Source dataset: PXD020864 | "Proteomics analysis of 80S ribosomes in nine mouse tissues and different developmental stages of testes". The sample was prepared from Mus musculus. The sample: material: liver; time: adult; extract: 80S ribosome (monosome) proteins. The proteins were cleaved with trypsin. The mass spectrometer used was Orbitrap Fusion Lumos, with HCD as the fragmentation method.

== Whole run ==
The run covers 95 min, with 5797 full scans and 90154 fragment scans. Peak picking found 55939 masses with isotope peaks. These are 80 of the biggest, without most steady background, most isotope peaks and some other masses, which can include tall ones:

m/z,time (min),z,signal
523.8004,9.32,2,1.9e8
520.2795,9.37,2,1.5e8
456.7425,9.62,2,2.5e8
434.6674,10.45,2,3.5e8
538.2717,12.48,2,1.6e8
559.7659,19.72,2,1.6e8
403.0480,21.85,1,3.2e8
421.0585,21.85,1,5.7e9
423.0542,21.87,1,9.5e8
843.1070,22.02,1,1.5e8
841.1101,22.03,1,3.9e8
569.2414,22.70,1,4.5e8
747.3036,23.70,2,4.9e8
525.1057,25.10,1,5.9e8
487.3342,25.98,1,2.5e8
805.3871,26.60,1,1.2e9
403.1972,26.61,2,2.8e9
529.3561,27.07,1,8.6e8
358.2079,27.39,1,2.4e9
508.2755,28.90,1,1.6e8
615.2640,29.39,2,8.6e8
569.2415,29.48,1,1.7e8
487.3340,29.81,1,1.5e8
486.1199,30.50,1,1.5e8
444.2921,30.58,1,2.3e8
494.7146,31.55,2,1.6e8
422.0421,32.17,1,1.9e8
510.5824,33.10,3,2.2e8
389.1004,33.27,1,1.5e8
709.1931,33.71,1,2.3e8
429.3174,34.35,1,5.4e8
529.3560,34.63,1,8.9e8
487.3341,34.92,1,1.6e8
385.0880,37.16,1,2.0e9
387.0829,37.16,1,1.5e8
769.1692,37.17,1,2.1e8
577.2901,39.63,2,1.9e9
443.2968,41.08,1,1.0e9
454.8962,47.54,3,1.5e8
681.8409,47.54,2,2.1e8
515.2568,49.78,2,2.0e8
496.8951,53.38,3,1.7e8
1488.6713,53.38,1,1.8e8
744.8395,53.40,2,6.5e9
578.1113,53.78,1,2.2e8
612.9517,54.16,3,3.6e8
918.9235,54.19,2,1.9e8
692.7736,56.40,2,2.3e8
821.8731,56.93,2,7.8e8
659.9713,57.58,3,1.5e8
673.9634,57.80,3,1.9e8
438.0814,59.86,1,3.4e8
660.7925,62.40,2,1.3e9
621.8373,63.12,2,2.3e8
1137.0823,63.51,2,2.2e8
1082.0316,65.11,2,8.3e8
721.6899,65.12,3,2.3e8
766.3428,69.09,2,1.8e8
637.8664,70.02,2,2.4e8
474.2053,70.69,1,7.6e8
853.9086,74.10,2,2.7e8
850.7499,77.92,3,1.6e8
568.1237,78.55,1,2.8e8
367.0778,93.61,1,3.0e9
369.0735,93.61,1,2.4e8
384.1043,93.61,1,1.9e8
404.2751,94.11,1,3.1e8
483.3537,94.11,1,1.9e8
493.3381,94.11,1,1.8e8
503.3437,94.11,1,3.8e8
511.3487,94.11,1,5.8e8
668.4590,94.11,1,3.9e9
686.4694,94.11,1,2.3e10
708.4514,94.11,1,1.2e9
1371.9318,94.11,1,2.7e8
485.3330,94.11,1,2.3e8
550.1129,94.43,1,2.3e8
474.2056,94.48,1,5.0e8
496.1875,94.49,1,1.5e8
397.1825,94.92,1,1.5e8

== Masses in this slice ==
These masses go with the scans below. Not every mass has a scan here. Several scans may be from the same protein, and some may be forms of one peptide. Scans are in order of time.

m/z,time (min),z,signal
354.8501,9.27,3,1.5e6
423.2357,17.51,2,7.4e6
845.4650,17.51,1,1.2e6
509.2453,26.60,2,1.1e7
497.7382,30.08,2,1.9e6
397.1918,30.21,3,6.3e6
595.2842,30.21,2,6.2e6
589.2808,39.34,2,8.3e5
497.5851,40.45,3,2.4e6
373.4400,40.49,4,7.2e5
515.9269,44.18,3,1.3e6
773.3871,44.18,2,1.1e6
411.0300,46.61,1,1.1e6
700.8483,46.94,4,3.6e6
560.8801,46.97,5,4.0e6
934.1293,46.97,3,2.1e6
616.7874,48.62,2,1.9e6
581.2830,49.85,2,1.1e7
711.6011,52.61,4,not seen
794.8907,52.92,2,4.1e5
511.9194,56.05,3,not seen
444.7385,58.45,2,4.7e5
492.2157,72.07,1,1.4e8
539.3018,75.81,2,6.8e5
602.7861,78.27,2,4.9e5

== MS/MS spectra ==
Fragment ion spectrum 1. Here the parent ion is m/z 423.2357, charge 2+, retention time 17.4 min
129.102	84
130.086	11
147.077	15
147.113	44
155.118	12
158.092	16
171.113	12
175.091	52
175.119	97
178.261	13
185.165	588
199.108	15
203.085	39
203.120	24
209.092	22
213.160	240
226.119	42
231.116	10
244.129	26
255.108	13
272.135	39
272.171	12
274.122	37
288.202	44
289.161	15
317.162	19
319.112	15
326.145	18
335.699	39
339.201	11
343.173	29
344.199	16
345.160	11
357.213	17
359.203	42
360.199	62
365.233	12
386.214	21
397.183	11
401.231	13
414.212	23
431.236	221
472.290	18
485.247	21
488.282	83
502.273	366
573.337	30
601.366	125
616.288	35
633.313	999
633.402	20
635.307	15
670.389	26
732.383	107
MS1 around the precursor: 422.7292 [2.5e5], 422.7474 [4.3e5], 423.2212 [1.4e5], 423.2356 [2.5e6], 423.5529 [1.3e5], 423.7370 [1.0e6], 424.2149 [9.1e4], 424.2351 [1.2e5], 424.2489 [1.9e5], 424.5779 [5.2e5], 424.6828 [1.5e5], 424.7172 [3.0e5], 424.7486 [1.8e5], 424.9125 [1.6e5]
Sequence: LVMAAANR
How sure: 99%
Assignments: y1 (175.119) | y2 (289.161) | y3 (360.199) | y4 (431.236) | y5 (502.273) | y6 (633.313) | y6++ (317.162) | y7 (732.383) | b2 (213.160) | b3 (344.199) | y1-NH3 (158.092) | y2-NH3 (272.135) | y3-NH3 (343.173) | y4-NH3 (414.212) | y5-NH3 (485.247) | y6-NH3 (616.288) | a2 (185.165) | int(MA-CO) (175.091) | int(MA) (203.085) | int(VM-CO) (203.120) | int(VM) (231.116) | int(MAA) (274.122) | int(MAAA) (345.160)
Likely also present: SSPTIPSR/2 at m/z 422.73, with y3 (359.203) | y4 (472.290) | y5 (573.337) | y6 (670.389)

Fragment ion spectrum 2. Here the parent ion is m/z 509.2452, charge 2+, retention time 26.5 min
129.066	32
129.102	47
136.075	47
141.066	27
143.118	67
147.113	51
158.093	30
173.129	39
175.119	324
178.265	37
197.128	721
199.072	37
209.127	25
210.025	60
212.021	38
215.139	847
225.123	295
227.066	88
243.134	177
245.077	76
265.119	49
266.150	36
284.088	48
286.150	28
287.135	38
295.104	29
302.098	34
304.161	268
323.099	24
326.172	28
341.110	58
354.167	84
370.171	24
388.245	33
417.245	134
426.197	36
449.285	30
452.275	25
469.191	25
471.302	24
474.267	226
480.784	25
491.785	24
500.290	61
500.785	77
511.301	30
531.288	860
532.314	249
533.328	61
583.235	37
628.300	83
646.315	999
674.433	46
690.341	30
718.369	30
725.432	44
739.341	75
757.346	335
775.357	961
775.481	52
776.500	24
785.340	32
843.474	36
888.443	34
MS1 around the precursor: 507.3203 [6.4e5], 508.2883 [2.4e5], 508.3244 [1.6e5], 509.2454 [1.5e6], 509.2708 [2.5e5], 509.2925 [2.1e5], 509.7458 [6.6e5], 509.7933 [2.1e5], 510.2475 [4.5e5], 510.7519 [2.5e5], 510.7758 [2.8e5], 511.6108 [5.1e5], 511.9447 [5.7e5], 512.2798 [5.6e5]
Sequence: ELEDGGLER
How sure: 99%
Assignments: y1 (175.119) | y2 (304.161) | y3 (417.245) | y4 (474.267) | y5 (531.288) | y5++ (266.150) | y6 (646.315) | y7 (775.357) | y8 (888.443) | b2 (243.134) | y1-NH3 (158.093) | y2-H2O (286.150) | y2-NH3 (287.135) | y6-H2O (628.300) | y7-H2O (757.346) | b2-H2O (225.123) | b3-H2O (354.167) | b4-H2O (469.191) | b6-H2O (583.235) | a2 (215.139) | int(ED-H2O) (227.066) | int(ED) (245.077) | int(EDG-H2O) (284.088) | int(EDG) (302.098)

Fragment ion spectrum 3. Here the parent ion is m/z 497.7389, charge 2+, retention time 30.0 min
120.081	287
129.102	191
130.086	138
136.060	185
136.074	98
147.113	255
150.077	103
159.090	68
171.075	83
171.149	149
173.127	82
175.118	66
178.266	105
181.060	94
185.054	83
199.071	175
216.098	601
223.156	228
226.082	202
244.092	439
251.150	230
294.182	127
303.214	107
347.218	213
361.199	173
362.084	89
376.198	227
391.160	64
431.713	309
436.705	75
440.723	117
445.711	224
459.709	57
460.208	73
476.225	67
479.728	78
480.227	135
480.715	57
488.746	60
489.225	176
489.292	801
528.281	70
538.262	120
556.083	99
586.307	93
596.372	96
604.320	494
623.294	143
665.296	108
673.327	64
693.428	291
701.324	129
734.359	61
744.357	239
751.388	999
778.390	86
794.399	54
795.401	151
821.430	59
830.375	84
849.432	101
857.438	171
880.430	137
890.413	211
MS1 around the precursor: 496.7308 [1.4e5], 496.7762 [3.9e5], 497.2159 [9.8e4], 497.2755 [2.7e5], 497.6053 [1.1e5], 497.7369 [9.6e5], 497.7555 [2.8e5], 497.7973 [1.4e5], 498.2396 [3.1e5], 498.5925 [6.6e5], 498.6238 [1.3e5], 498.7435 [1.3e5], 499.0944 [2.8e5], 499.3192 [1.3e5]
Sequence: NEFDWRK
How sure: 99%
Assignments: y1 (147.113) | y2 (303.214) | y3 (489.292) | y4 (604.320) | y5 (751.388) | y5++ (376.198) | y6 (880.430) | y6++ (440.723) | b2 (244.092) | b3 (391.160) | y1-H2O (129.102) | y1-NH3 (130.086) | y4-H2O (586.307) | y5-NH3 (734.359) | y6-H2O++ (431.713) | b2-H2O (226.082) | a2 (216.098) | p-NH3++ (489.225) | imm. F (120.081) | imm. W (159.090)
Likely also present: HLTDAYFK/2 at m/z 497.75, with b2 (251.150) | y2 (294.182) | y4 (528.281) | b5 (538.262) | b6 (701.324) | y6 (744.357) | y7 (857.438)

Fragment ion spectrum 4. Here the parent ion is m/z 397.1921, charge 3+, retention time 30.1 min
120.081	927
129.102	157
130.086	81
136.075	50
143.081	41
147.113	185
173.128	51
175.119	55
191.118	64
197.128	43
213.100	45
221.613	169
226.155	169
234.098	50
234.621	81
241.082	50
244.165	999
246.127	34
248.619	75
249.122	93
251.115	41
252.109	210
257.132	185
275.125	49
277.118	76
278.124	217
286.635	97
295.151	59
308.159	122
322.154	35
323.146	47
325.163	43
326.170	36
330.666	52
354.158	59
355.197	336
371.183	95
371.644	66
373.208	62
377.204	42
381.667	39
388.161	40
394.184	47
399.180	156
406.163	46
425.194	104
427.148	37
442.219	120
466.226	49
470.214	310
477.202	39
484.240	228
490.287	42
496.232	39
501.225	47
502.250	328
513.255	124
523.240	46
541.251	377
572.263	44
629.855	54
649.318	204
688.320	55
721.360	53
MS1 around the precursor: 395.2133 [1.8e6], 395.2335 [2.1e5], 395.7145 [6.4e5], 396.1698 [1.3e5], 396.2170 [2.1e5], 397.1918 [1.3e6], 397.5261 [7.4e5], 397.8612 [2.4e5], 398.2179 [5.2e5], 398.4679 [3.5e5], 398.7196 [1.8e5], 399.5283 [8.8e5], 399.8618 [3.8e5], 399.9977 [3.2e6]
Sequence: GGHFAAFEEPK
How sure: 99%
Assignments: y1 (147.113) | y2 (244.165) | y3 (373.208) | y4 (502.250) | y5 (649.318) | y5++ (325.163) | b3 (252.109) | b4 (399.180) | b5 (470.214) | b6 (541.251) | b7 (688.320) | y1-H2O (129.102) | y1-NH3 (130.086) | y2-H2O (226.155) | y3-H2O (355.197) | y4-H2O (484.240) | b3-H2O (234.098) | b6-H2O (523.240) | a4 (371.183) | a5 (442.219) | a6 (513.255) | int(AA) (143.081) | int(FE-CO) (249.122) | int(FE) (277.118) | int(FEE) (406.163) | imm. F (120.081)

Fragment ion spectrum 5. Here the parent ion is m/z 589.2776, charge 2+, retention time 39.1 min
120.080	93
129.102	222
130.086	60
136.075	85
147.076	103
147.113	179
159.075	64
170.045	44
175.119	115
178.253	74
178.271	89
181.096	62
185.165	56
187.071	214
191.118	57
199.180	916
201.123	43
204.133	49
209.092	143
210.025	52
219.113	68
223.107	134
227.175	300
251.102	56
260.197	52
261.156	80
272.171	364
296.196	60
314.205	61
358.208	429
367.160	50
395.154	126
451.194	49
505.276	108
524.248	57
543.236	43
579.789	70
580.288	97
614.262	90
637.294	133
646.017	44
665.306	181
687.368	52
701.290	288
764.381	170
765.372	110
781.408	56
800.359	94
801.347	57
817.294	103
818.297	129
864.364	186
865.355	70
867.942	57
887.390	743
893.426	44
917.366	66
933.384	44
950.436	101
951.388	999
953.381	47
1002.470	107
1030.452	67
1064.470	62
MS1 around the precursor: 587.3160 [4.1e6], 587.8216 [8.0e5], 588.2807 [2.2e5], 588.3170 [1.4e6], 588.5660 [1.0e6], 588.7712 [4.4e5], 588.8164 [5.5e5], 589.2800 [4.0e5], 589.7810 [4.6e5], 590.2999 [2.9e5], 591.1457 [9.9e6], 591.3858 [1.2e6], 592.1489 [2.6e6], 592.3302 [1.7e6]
Sequence: LISYSYM[Oxidation]ER
How sure: 90%
Assignments: y1 (175.119) | y3 (451.194) | y4 (614.262) | y5 (701.290) | y6 (864.364) | y7 (951.388) | y8 (1064.470) | b2 (227.175) | b3 (314.205) | y5-CH4SO (637.294) | y6-CH4SO (800.359) | y7-CH4SO (887.390) | y7-H2O (933.384) | b3-H2O (296.196) | a2 (199.180) | imm. Y (136.075)

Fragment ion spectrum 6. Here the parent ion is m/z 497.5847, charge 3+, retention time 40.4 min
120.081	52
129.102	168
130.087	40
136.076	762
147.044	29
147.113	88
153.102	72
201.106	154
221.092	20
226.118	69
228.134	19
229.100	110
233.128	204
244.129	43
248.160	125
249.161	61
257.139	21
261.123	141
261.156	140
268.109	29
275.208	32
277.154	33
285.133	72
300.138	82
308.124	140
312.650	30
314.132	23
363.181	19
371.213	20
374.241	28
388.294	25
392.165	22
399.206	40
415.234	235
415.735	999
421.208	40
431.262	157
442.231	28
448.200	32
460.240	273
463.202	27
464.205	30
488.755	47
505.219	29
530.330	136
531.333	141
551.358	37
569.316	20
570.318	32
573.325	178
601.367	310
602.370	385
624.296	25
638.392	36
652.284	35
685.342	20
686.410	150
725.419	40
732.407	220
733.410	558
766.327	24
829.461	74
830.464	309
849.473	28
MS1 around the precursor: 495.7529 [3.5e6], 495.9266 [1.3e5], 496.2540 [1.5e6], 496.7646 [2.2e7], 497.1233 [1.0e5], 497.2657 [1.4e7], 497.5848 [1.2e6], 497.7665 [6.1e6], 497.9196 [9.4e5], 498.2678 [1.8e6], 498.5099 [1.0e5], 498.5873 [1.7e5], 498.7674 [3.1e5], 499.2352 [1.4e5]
Sequence: FHYGFNSSYLKK
How sure: 99%
Assignments: y1 (147.113) | y2 (275.208) | y3 (388.294) | y4 (551.358) | y5 (638.392) | y6 (725.419) | b2 (285.133) | b3 (448.200) | b4 (505.219) | b5 (652.284) | b6 (766.327) | y1-H2O (129.102) | y1-NH3 (130.087) | a2 (257.139) | a5 (624.296) | imm. F (120.081) | imm. Y (136.076)
Likely also present: YPMAVGLNK/2 at m/z 496.76, with b2 (261.123) | y2 (261.156) | y3 (374.241) | b3 (392.165) | y4 (431.262) | b4 (463.202) | y5 (530.330) | y6 (601.367) | y7 (732.407) | y8 (829.461)

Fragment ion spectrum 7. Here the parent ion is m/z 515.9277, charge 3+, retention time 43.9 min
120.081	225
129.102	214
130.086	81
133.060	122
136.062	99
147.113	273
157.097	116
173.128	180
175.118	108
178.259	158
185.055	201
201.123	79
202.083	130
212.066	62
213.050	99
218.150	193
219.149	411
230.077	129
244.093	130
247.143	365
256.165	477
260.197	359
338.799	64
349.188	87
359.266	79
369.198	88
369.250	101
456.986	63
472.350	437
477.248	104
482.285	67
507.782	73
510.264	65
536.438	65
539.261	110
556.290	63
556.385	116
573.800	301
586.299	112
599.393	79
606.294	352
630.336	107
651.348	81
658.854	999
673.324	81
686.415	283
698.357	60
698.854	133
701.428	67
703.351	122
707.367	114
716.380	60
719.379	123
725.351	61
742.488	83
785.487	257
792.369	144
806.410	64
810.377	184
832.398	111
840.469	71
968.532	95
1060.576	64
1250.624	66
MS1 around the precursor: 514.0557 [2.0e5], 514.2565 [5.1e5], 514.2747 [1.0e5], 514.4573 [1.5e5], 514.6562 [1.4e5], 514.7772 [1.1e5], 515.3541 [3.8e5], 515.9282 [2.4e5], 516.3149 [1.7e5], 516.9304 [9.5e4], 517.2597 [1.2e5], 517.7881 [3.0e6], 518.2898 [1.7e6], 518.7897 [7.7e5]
Sequence: DNGIRPSSLEQMAK
How sure: 99%
Assignments: y1 (147.113) | y2 (218.150) | y3 (349.188) | y4 (477.248) | y5 (606.294) | y6 (719.379) | y7 (806.410) | y10++ (573.800) | y11++ (630.336) | y12++ (658.854) | b2 (230.077) | b5 (556.290) | y1-H2O (129.102) | y1-NH3 (130.086) | y2-NH3 (201.123) | y13-NH3++ (707.367) | b2-H2O (212.066) | b2-NH3 (213.050) | b5-NH3 (539.261) | b8-NH3 (810.377) | a2 (202.083)

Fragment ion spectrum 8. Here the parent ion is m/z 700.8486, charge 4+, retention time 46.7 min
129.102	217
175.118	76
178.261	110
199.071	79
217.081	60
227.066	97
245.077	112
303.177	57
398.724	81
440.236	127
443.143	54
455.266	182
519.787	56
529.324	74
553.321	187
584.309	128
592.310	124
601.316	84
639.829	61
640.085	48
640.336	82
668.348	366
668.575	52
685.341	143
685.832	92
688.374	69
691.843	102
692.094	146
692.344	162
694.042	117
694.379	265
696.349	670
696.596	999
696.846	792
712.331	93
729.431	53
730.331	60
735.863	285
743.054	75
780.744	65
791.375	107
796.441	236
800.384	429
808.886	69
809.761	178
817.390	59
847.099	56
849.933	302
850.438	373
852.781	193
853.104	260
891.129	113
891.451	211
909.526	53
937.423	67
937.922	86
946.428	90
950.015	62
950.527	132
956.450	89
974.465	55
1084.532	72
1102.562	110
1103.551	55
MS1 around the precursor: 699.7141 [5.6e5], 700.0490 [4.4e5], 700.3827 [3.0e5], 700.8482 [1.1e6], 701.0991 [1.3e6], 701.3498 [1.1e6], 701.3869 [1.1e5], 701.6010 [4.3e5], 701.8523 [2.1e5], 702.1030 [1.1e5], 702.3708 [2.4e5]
Sequence: EDESIRPFKVETSDEEIKDLHQR
How sure: 99%
Assignments: y1 (175.118) | y2 (303.177) | y3 (440.236) | y4 (553.321) | y5 (668.348) | y6 (796.441) | y6++ (398.724) | y7 (909.526) | y7++ (455.266) | y8++ (519.787) | y9++ (584.309) | y11++ (685.341) | y12++ (735.863) | y13++ (800.384) | y18+++ (743.054) | y19+++ (780.744) | y20+++ (809.761) | y21+++ (852.781) | y21++++ (639.829) | y22+++ (891.129) | b2 (245.077) | b6 (730.331) | b8 (974.465) | b9 (1102.562) | b10++ (601.316) | b14++ (817.390) | b16++ (946.428) | y13-H2O++ (791.375) | b2-H2O (227.066) | b4-H2O (443.143) | b6-H2O (712.331) | b8-H2O (956.450) | b9-H2O (1084.532) | b10-H2O++ (592.310) | b14-NH3++ (808.886) | b16-H2O++ (937.423) | b16-NH3++ (937.922) | a2 (217.081) | p-H2O++++ (696.349) | p-NH3++++ (696.596) | int(RPFK) (529.324) | y21++++ iso1 (640.085) | y21++++ iso2 (640.336) | p-NH3++++ iso1 (696.846)

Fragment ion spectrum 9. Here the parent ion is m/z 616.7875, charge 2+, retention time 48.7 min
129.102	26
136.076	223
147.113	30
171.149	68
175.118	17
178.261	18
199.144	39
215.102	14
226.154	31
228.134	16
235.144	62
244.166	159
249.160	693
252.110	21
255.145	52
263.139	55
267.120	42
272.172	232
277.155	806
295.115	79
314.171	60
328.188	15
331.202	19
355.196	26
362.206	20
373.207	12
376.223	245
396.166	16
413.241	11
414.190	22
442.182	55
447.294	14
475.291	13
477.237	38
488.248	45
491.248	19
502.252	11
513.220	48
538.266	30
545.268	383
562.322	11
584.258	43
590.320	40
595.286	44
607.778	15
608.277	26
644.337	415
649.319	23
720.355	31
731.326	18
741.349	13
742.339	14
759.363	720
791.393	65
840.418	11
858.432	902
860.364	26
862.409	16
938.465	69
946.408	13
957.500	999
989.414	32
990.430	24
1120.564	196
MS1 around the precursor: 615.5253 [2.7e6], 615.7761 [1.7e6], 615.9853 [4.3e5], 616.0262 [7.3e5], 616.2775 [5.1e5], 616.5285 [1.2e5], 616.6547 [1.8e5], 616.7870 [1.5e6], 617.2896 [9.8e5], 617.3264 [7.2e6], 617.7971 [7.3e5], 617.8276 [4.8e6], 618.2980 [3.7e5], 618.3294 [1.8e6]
Sequence: no reliable match

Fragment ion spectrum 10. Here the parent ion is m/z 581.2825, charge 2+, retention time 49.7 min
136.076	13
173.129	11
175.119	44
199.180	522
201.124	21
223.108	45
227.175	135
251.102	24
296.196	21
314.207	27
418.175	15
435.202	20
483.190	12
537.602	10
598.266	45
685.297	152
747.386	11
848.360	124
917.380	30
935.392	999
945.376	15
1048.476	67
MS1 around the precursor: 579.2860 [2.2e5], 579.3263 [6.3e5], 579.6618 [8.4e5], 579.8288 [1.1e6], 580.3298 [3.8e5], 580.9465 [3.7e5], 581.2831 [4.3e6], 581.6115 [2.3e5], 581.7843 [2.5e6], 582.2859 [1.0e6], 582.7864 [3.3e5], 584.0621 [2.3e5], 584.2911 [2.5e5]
Relative to scan 5, the neutral mass is about 15.99 Da lighter. Shared peaks include scan 5's b2, b3 and y1. Moved by the same mass: that scan's y3 to 435.202, y4 to 598.266, y5 to 685.297, y6 to 848.360, y7 to 935.392.
Sequence: LISYSYMER
How sure: 99%
Assignments: y1 (175.119) | y3 (435.202) | y4 (598.266) | y5 (685.297) | y6 (848.360) | y7 (935.392) | y8 (1048.476) | b2 (227.175) | b3 (314.207) | y3-NH3 (418.175) | y7-H2O (917.380) | b3-H2O (296.196) | a2 (199.180) | int(IS-CO) (173.129) | int(IS) (201.124) | int(SY-CO) (223.108) | int(SY) (251.102) | imm. Y (136.076)

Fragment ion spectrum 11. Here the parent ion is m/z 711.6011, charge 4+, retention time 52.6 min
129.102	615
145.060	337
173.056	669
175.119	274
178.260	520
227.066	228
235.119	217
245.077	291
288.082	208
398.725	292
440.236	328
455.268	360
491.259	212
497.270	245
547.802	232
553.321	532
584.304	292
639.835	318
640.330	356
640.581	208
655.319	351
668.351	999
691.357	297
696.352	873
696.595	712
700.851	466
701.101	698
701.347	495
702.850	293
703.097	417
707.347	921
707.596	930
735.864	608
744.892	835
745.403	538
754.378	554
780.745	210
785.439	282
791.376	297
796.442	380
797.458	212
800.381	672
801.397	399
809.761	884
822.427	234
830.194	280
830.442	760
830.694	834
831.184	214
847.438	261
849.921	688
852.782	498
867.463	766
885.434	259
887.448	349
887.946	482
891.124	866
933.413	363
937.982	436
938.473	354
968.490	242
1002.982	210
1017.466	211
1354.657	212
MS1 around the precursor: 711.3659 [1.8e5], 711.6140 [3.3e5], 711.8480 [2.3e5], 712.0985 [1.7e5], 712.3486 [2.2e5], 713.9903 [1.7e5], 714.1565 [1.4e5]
Sequence: [Carbamyl]-EDESIRPFKVETSDEEIKDLHQR
How sure: 25%
Could also be: EDESIRPFK[Carbamyl]VETSDEEIKDLHQR [15%]
Same sequence; the site is what is uncertain.
Assignments, assuming the first: y1 (175.119) | y3 (440.236) | y4 (553.321) | y5 (668.351) | y6 (796.442) | y6++ (398.725) | y7++ (455.268) | y9++ (584.304) | y12++ (735.864) | y13++ (800.381) | y14++ (849.921) | y19+++ (780.745) | y20+++ (809.761) | y21+++ (852.782) | y21++++ (639.835) | y22+++ (891.124) | b1 (173.056) | b2 (288.082) | b8 (1017.466) | y13-H2O++ (791.376) | a1 (145.060) | p-NH3++++ (707.347) | p-NH3++++ iso1 (707.596)

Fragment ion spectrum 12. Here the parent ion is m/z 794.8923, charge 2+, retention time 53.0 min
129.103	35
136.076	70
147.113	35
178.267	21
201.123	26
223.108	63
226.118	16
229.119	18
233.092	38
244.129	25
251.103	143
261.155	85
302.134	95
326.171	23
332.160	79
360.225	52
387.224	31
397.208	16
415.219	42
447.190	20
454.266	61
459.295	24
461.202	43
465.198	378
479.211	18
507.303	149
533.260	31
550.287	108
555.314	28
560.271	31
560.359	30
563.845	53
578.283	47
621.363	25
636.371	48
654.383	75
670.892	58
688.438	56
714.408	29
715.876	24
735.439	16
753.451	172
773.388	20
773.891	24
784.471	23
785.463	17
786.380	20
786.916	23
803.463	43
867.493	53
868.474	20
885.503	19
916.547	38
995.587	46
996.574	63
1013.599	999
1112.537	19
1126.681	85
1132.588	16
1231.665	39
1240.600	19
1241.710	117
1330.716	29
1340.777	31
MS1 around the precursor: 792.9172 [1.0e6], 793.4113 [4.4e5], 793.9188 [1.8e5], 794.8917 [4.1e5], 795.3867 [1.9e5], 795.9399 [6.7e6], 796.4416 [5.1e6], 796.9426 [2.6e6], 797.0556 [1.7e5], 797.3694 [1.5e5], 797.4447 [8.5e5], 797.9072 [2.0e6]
Sequence: [Carbamyl]-DNGIRPSSLEQMAK
How sure: 40%
Assignments: y1 (147.113) | y13++ (715.876) | b10 (1112.537) | b11 (1240.600) | y1-H2O (129.103) | y2-NH3 (201.123) | y3-NH3 (332.160) | p-NH3++ (786.380)

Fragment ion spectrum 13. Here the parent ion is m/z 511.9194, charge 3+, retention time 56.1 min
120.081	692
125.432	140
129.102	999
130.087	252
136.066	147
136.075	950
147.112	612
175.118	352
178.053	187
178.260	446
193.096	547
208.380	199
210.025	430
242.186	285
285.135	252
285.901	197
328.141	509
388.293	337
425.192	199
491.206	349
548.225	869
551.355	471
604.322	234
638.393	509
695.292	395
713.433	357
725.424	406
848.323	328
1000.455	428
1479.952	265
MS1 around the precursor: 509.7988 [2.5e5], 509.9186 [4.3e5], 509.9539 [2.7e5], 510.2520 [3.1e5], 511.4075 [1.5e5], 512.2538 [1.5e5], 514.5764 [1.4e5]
Compared with scan 6, the neutral mass is about 43.00 Da heavier. The peaks in common include that scan's y1, y3, y4, y5 and y6. Shifted by that mass: that scan's b2 to 328.141, b3 to 491.206, b4 to 548.225, b5 to 695.292.
Sequence: [Carbamyl]-FHYGFNSSYLKK
How sure: 90%
Assignments: y1 (147.112) | y3 (388.293) | y4 (551.355) | y5 (638.393) | y6 (725.424) | b2 (328.141) | b3 (491.206) | b4 (548.225) | b5 (695.292) | y1-H2O (129.102) | y1-NH3 (130.087) | int(LK) (242.186) | imm. F (120.081) | imm. Y (136.075)

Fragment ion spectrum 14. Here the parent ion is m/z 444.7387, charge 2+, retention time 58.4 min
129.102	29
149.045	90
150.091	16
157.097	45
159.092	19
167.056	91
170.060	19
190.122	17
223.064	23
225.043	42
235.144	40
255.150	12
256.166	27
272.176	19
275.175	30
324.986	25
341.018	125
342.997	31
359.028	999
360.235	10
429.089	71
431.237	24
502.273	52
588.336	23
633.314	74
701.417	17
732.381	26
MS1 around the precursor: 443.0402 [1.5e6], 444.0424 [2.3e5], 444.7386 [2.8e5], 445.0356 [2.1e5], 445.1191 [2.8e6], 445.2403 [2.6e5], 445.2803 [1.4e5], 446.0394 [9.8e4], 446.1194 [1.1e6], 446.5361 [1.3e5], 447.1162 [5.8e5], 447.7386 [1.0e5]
Sequence: [Carbamyl]-LVMAAANR
How sure: 40%
Assignments: y4 (431.237) | y5 (502.273) | y6 (633.314) | y7 (732.381) | b1 (157.097) | b2 (256.166) | a1 (129.102)

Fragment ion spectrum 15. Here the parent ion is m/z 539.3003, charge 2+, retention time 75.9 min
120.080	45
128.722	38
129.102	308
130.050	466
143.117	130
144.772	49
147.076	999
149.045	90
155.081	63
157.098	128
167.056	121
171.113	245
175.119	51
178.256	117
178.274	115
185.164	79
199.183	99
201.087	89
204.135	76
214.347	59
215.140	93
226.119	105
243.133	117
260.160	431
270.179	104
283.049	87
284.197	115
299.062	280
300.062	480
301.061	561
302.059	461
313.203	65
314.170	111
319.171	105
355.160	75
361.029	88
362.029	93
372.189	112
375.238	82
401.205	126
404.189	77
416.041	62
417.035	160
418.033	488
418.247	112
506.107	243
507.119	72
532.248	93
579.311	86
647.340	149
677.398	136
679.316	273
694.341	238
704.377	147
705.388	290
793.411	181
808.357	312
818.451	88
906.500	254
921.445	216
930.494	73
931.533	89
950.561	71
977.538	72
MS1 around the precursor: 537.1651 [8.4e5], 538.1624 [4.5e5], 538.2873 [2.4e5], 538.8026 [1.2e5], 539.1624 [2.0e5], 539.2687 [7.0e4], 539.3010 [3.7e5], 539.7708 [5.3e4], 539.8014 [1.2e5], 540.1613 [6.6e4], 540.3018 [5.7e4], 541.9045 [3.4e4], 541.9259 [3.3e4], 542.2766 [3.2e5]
Sequence: [Carbamyl]-KFVSLAELQ
How sure: 70%
Could also be: K[Carbamyl]FVSLAELQ [20%]
Same sequence; the site is what is uncertain.
Assignments, assuming the first: y1 (147.076) | y2 (260.160) | y8 (906.500) | b2 (319.171) | b3 (418.247) | b7 (818.451) | b8 (931.533) | y1-NH3 (130.050) | y2-NH3 (243.133) | b7-NH3++ (401.205) | int(LAE) (314.170) | imm. F (120.080)

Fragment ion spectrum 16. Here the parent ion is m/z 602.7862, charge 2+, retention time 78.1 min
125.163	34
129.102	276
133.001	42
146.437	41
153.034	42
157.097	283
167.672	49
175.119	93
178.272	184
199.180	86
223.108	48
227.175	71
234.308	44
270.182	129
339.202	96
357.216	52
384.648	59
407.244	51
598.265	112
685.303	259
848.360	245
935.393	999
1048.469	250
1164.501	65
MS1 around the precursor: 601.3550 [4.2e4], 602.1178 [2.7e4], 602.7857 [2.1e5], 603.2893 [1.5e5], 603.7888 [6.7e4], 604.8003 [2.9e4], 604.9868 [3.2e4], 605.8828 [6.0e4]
Relative to scan 10, the neutral mass is about 43.01 Da heavier. Shared peaks include scan 10's y1, y4, y5, y6, y7 and y8. Shifted by that mass: that scan's b2 to 270.182, b3 to 357.216.
Sequence: [Carbamyl]-LISYSYMER
How sure: 85%
Assignments: y1 (175.119) | y4 (598.265) | y5 (685.303) | y6 (848.360) | y7 (935.393) | y8 (1048.469) | b1 (157.097) | b2 (270.182) | b3 (357.216) | b3-H2O (339.202) | a1 (129.102)

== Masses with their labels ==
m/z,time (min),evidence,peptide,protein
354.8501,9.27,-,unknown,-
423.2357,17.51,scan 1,LVMAAANR,Hadhb
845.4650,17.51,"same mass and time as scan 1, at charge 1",LVMAAANR,Hadhb
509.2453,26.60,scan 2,ELEDGGLER,Ephx1
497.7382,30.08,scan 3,NEFDWRK,Ephx1
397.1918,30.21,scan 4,GGHFAAFEEPK,Ephx1
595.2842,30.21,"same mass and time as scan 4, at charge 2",GGHFAAFEEPK,Ephx1
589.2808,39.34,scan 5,LISYSYM[Oxidation]ER,Ephx1
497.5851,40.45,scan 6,FHYGFNSSYLKK,Ephx1
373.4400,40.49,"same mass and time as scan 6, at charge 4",FHYGFNSSYLKK,Ephx1
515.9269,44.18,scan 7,DNGIRPSSLEQMAK,Hadhb
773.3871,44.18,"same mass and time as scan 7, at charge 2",DNGIRPSSLEQMAK,Hadhb
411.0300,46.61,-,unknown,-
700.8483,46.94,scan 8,EDESIRPFKVETSDEEIKDLHQR,Ephx1
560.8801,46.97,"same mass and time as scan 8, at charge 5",EDESIRPFKVETSDEEIKDLHQR,Ephx1
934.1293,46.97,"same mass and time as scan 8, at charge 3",EDESIRPFKVETSDEEIKDLHQR,Ephx1
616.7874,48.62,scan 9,unknown,-
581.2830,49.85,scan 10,LISYSYMER,Ephx1
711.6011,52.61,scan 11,[Carbamyl]-EDESIRPFKVETSDEEIKDLHQR (only a guess),"Ephx1, if the peptide is right"
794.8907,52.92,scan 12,[Carbamyl]-DNGIRPSSLEQMAK (only a guess),"Hadhb, if the peptide is right"
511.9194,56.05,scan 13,[Carbamyl]-FHYGFNSSYLKK,Ephx1
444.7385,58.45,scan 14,[Carbamyl]-LVMAAANR (only a guess),"Hadhb, if the peptide is right"
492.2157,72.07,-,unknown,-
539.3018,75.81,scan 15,[Carbamyl]-KFVSLAELQ (site uncertain),Ephx1
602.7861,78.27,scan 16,[Carbamyl]-LISYSYMER,Ephx1

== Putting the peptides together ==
- Scans 1 and 7: 2 peptides of Trifunctional enzyme subunit beta, mitochondrial (Hadhb, Q99JY0). These scans cover residues 279-292 and 438-445 of its 475 residues. Scans 12 and 14 may belong here too.
- Scans 2, 3, 4, 5, 6, 8, 10, 13, 15 and 16: 7 peptides of Epoxide hydrolase 1 (Ephx1, Q9D379). These scans cover residues 44-66, 81-92, 99-105, 339-347, 420-439 and 447-455 of its 455 residues. Scan 11 may belong here too.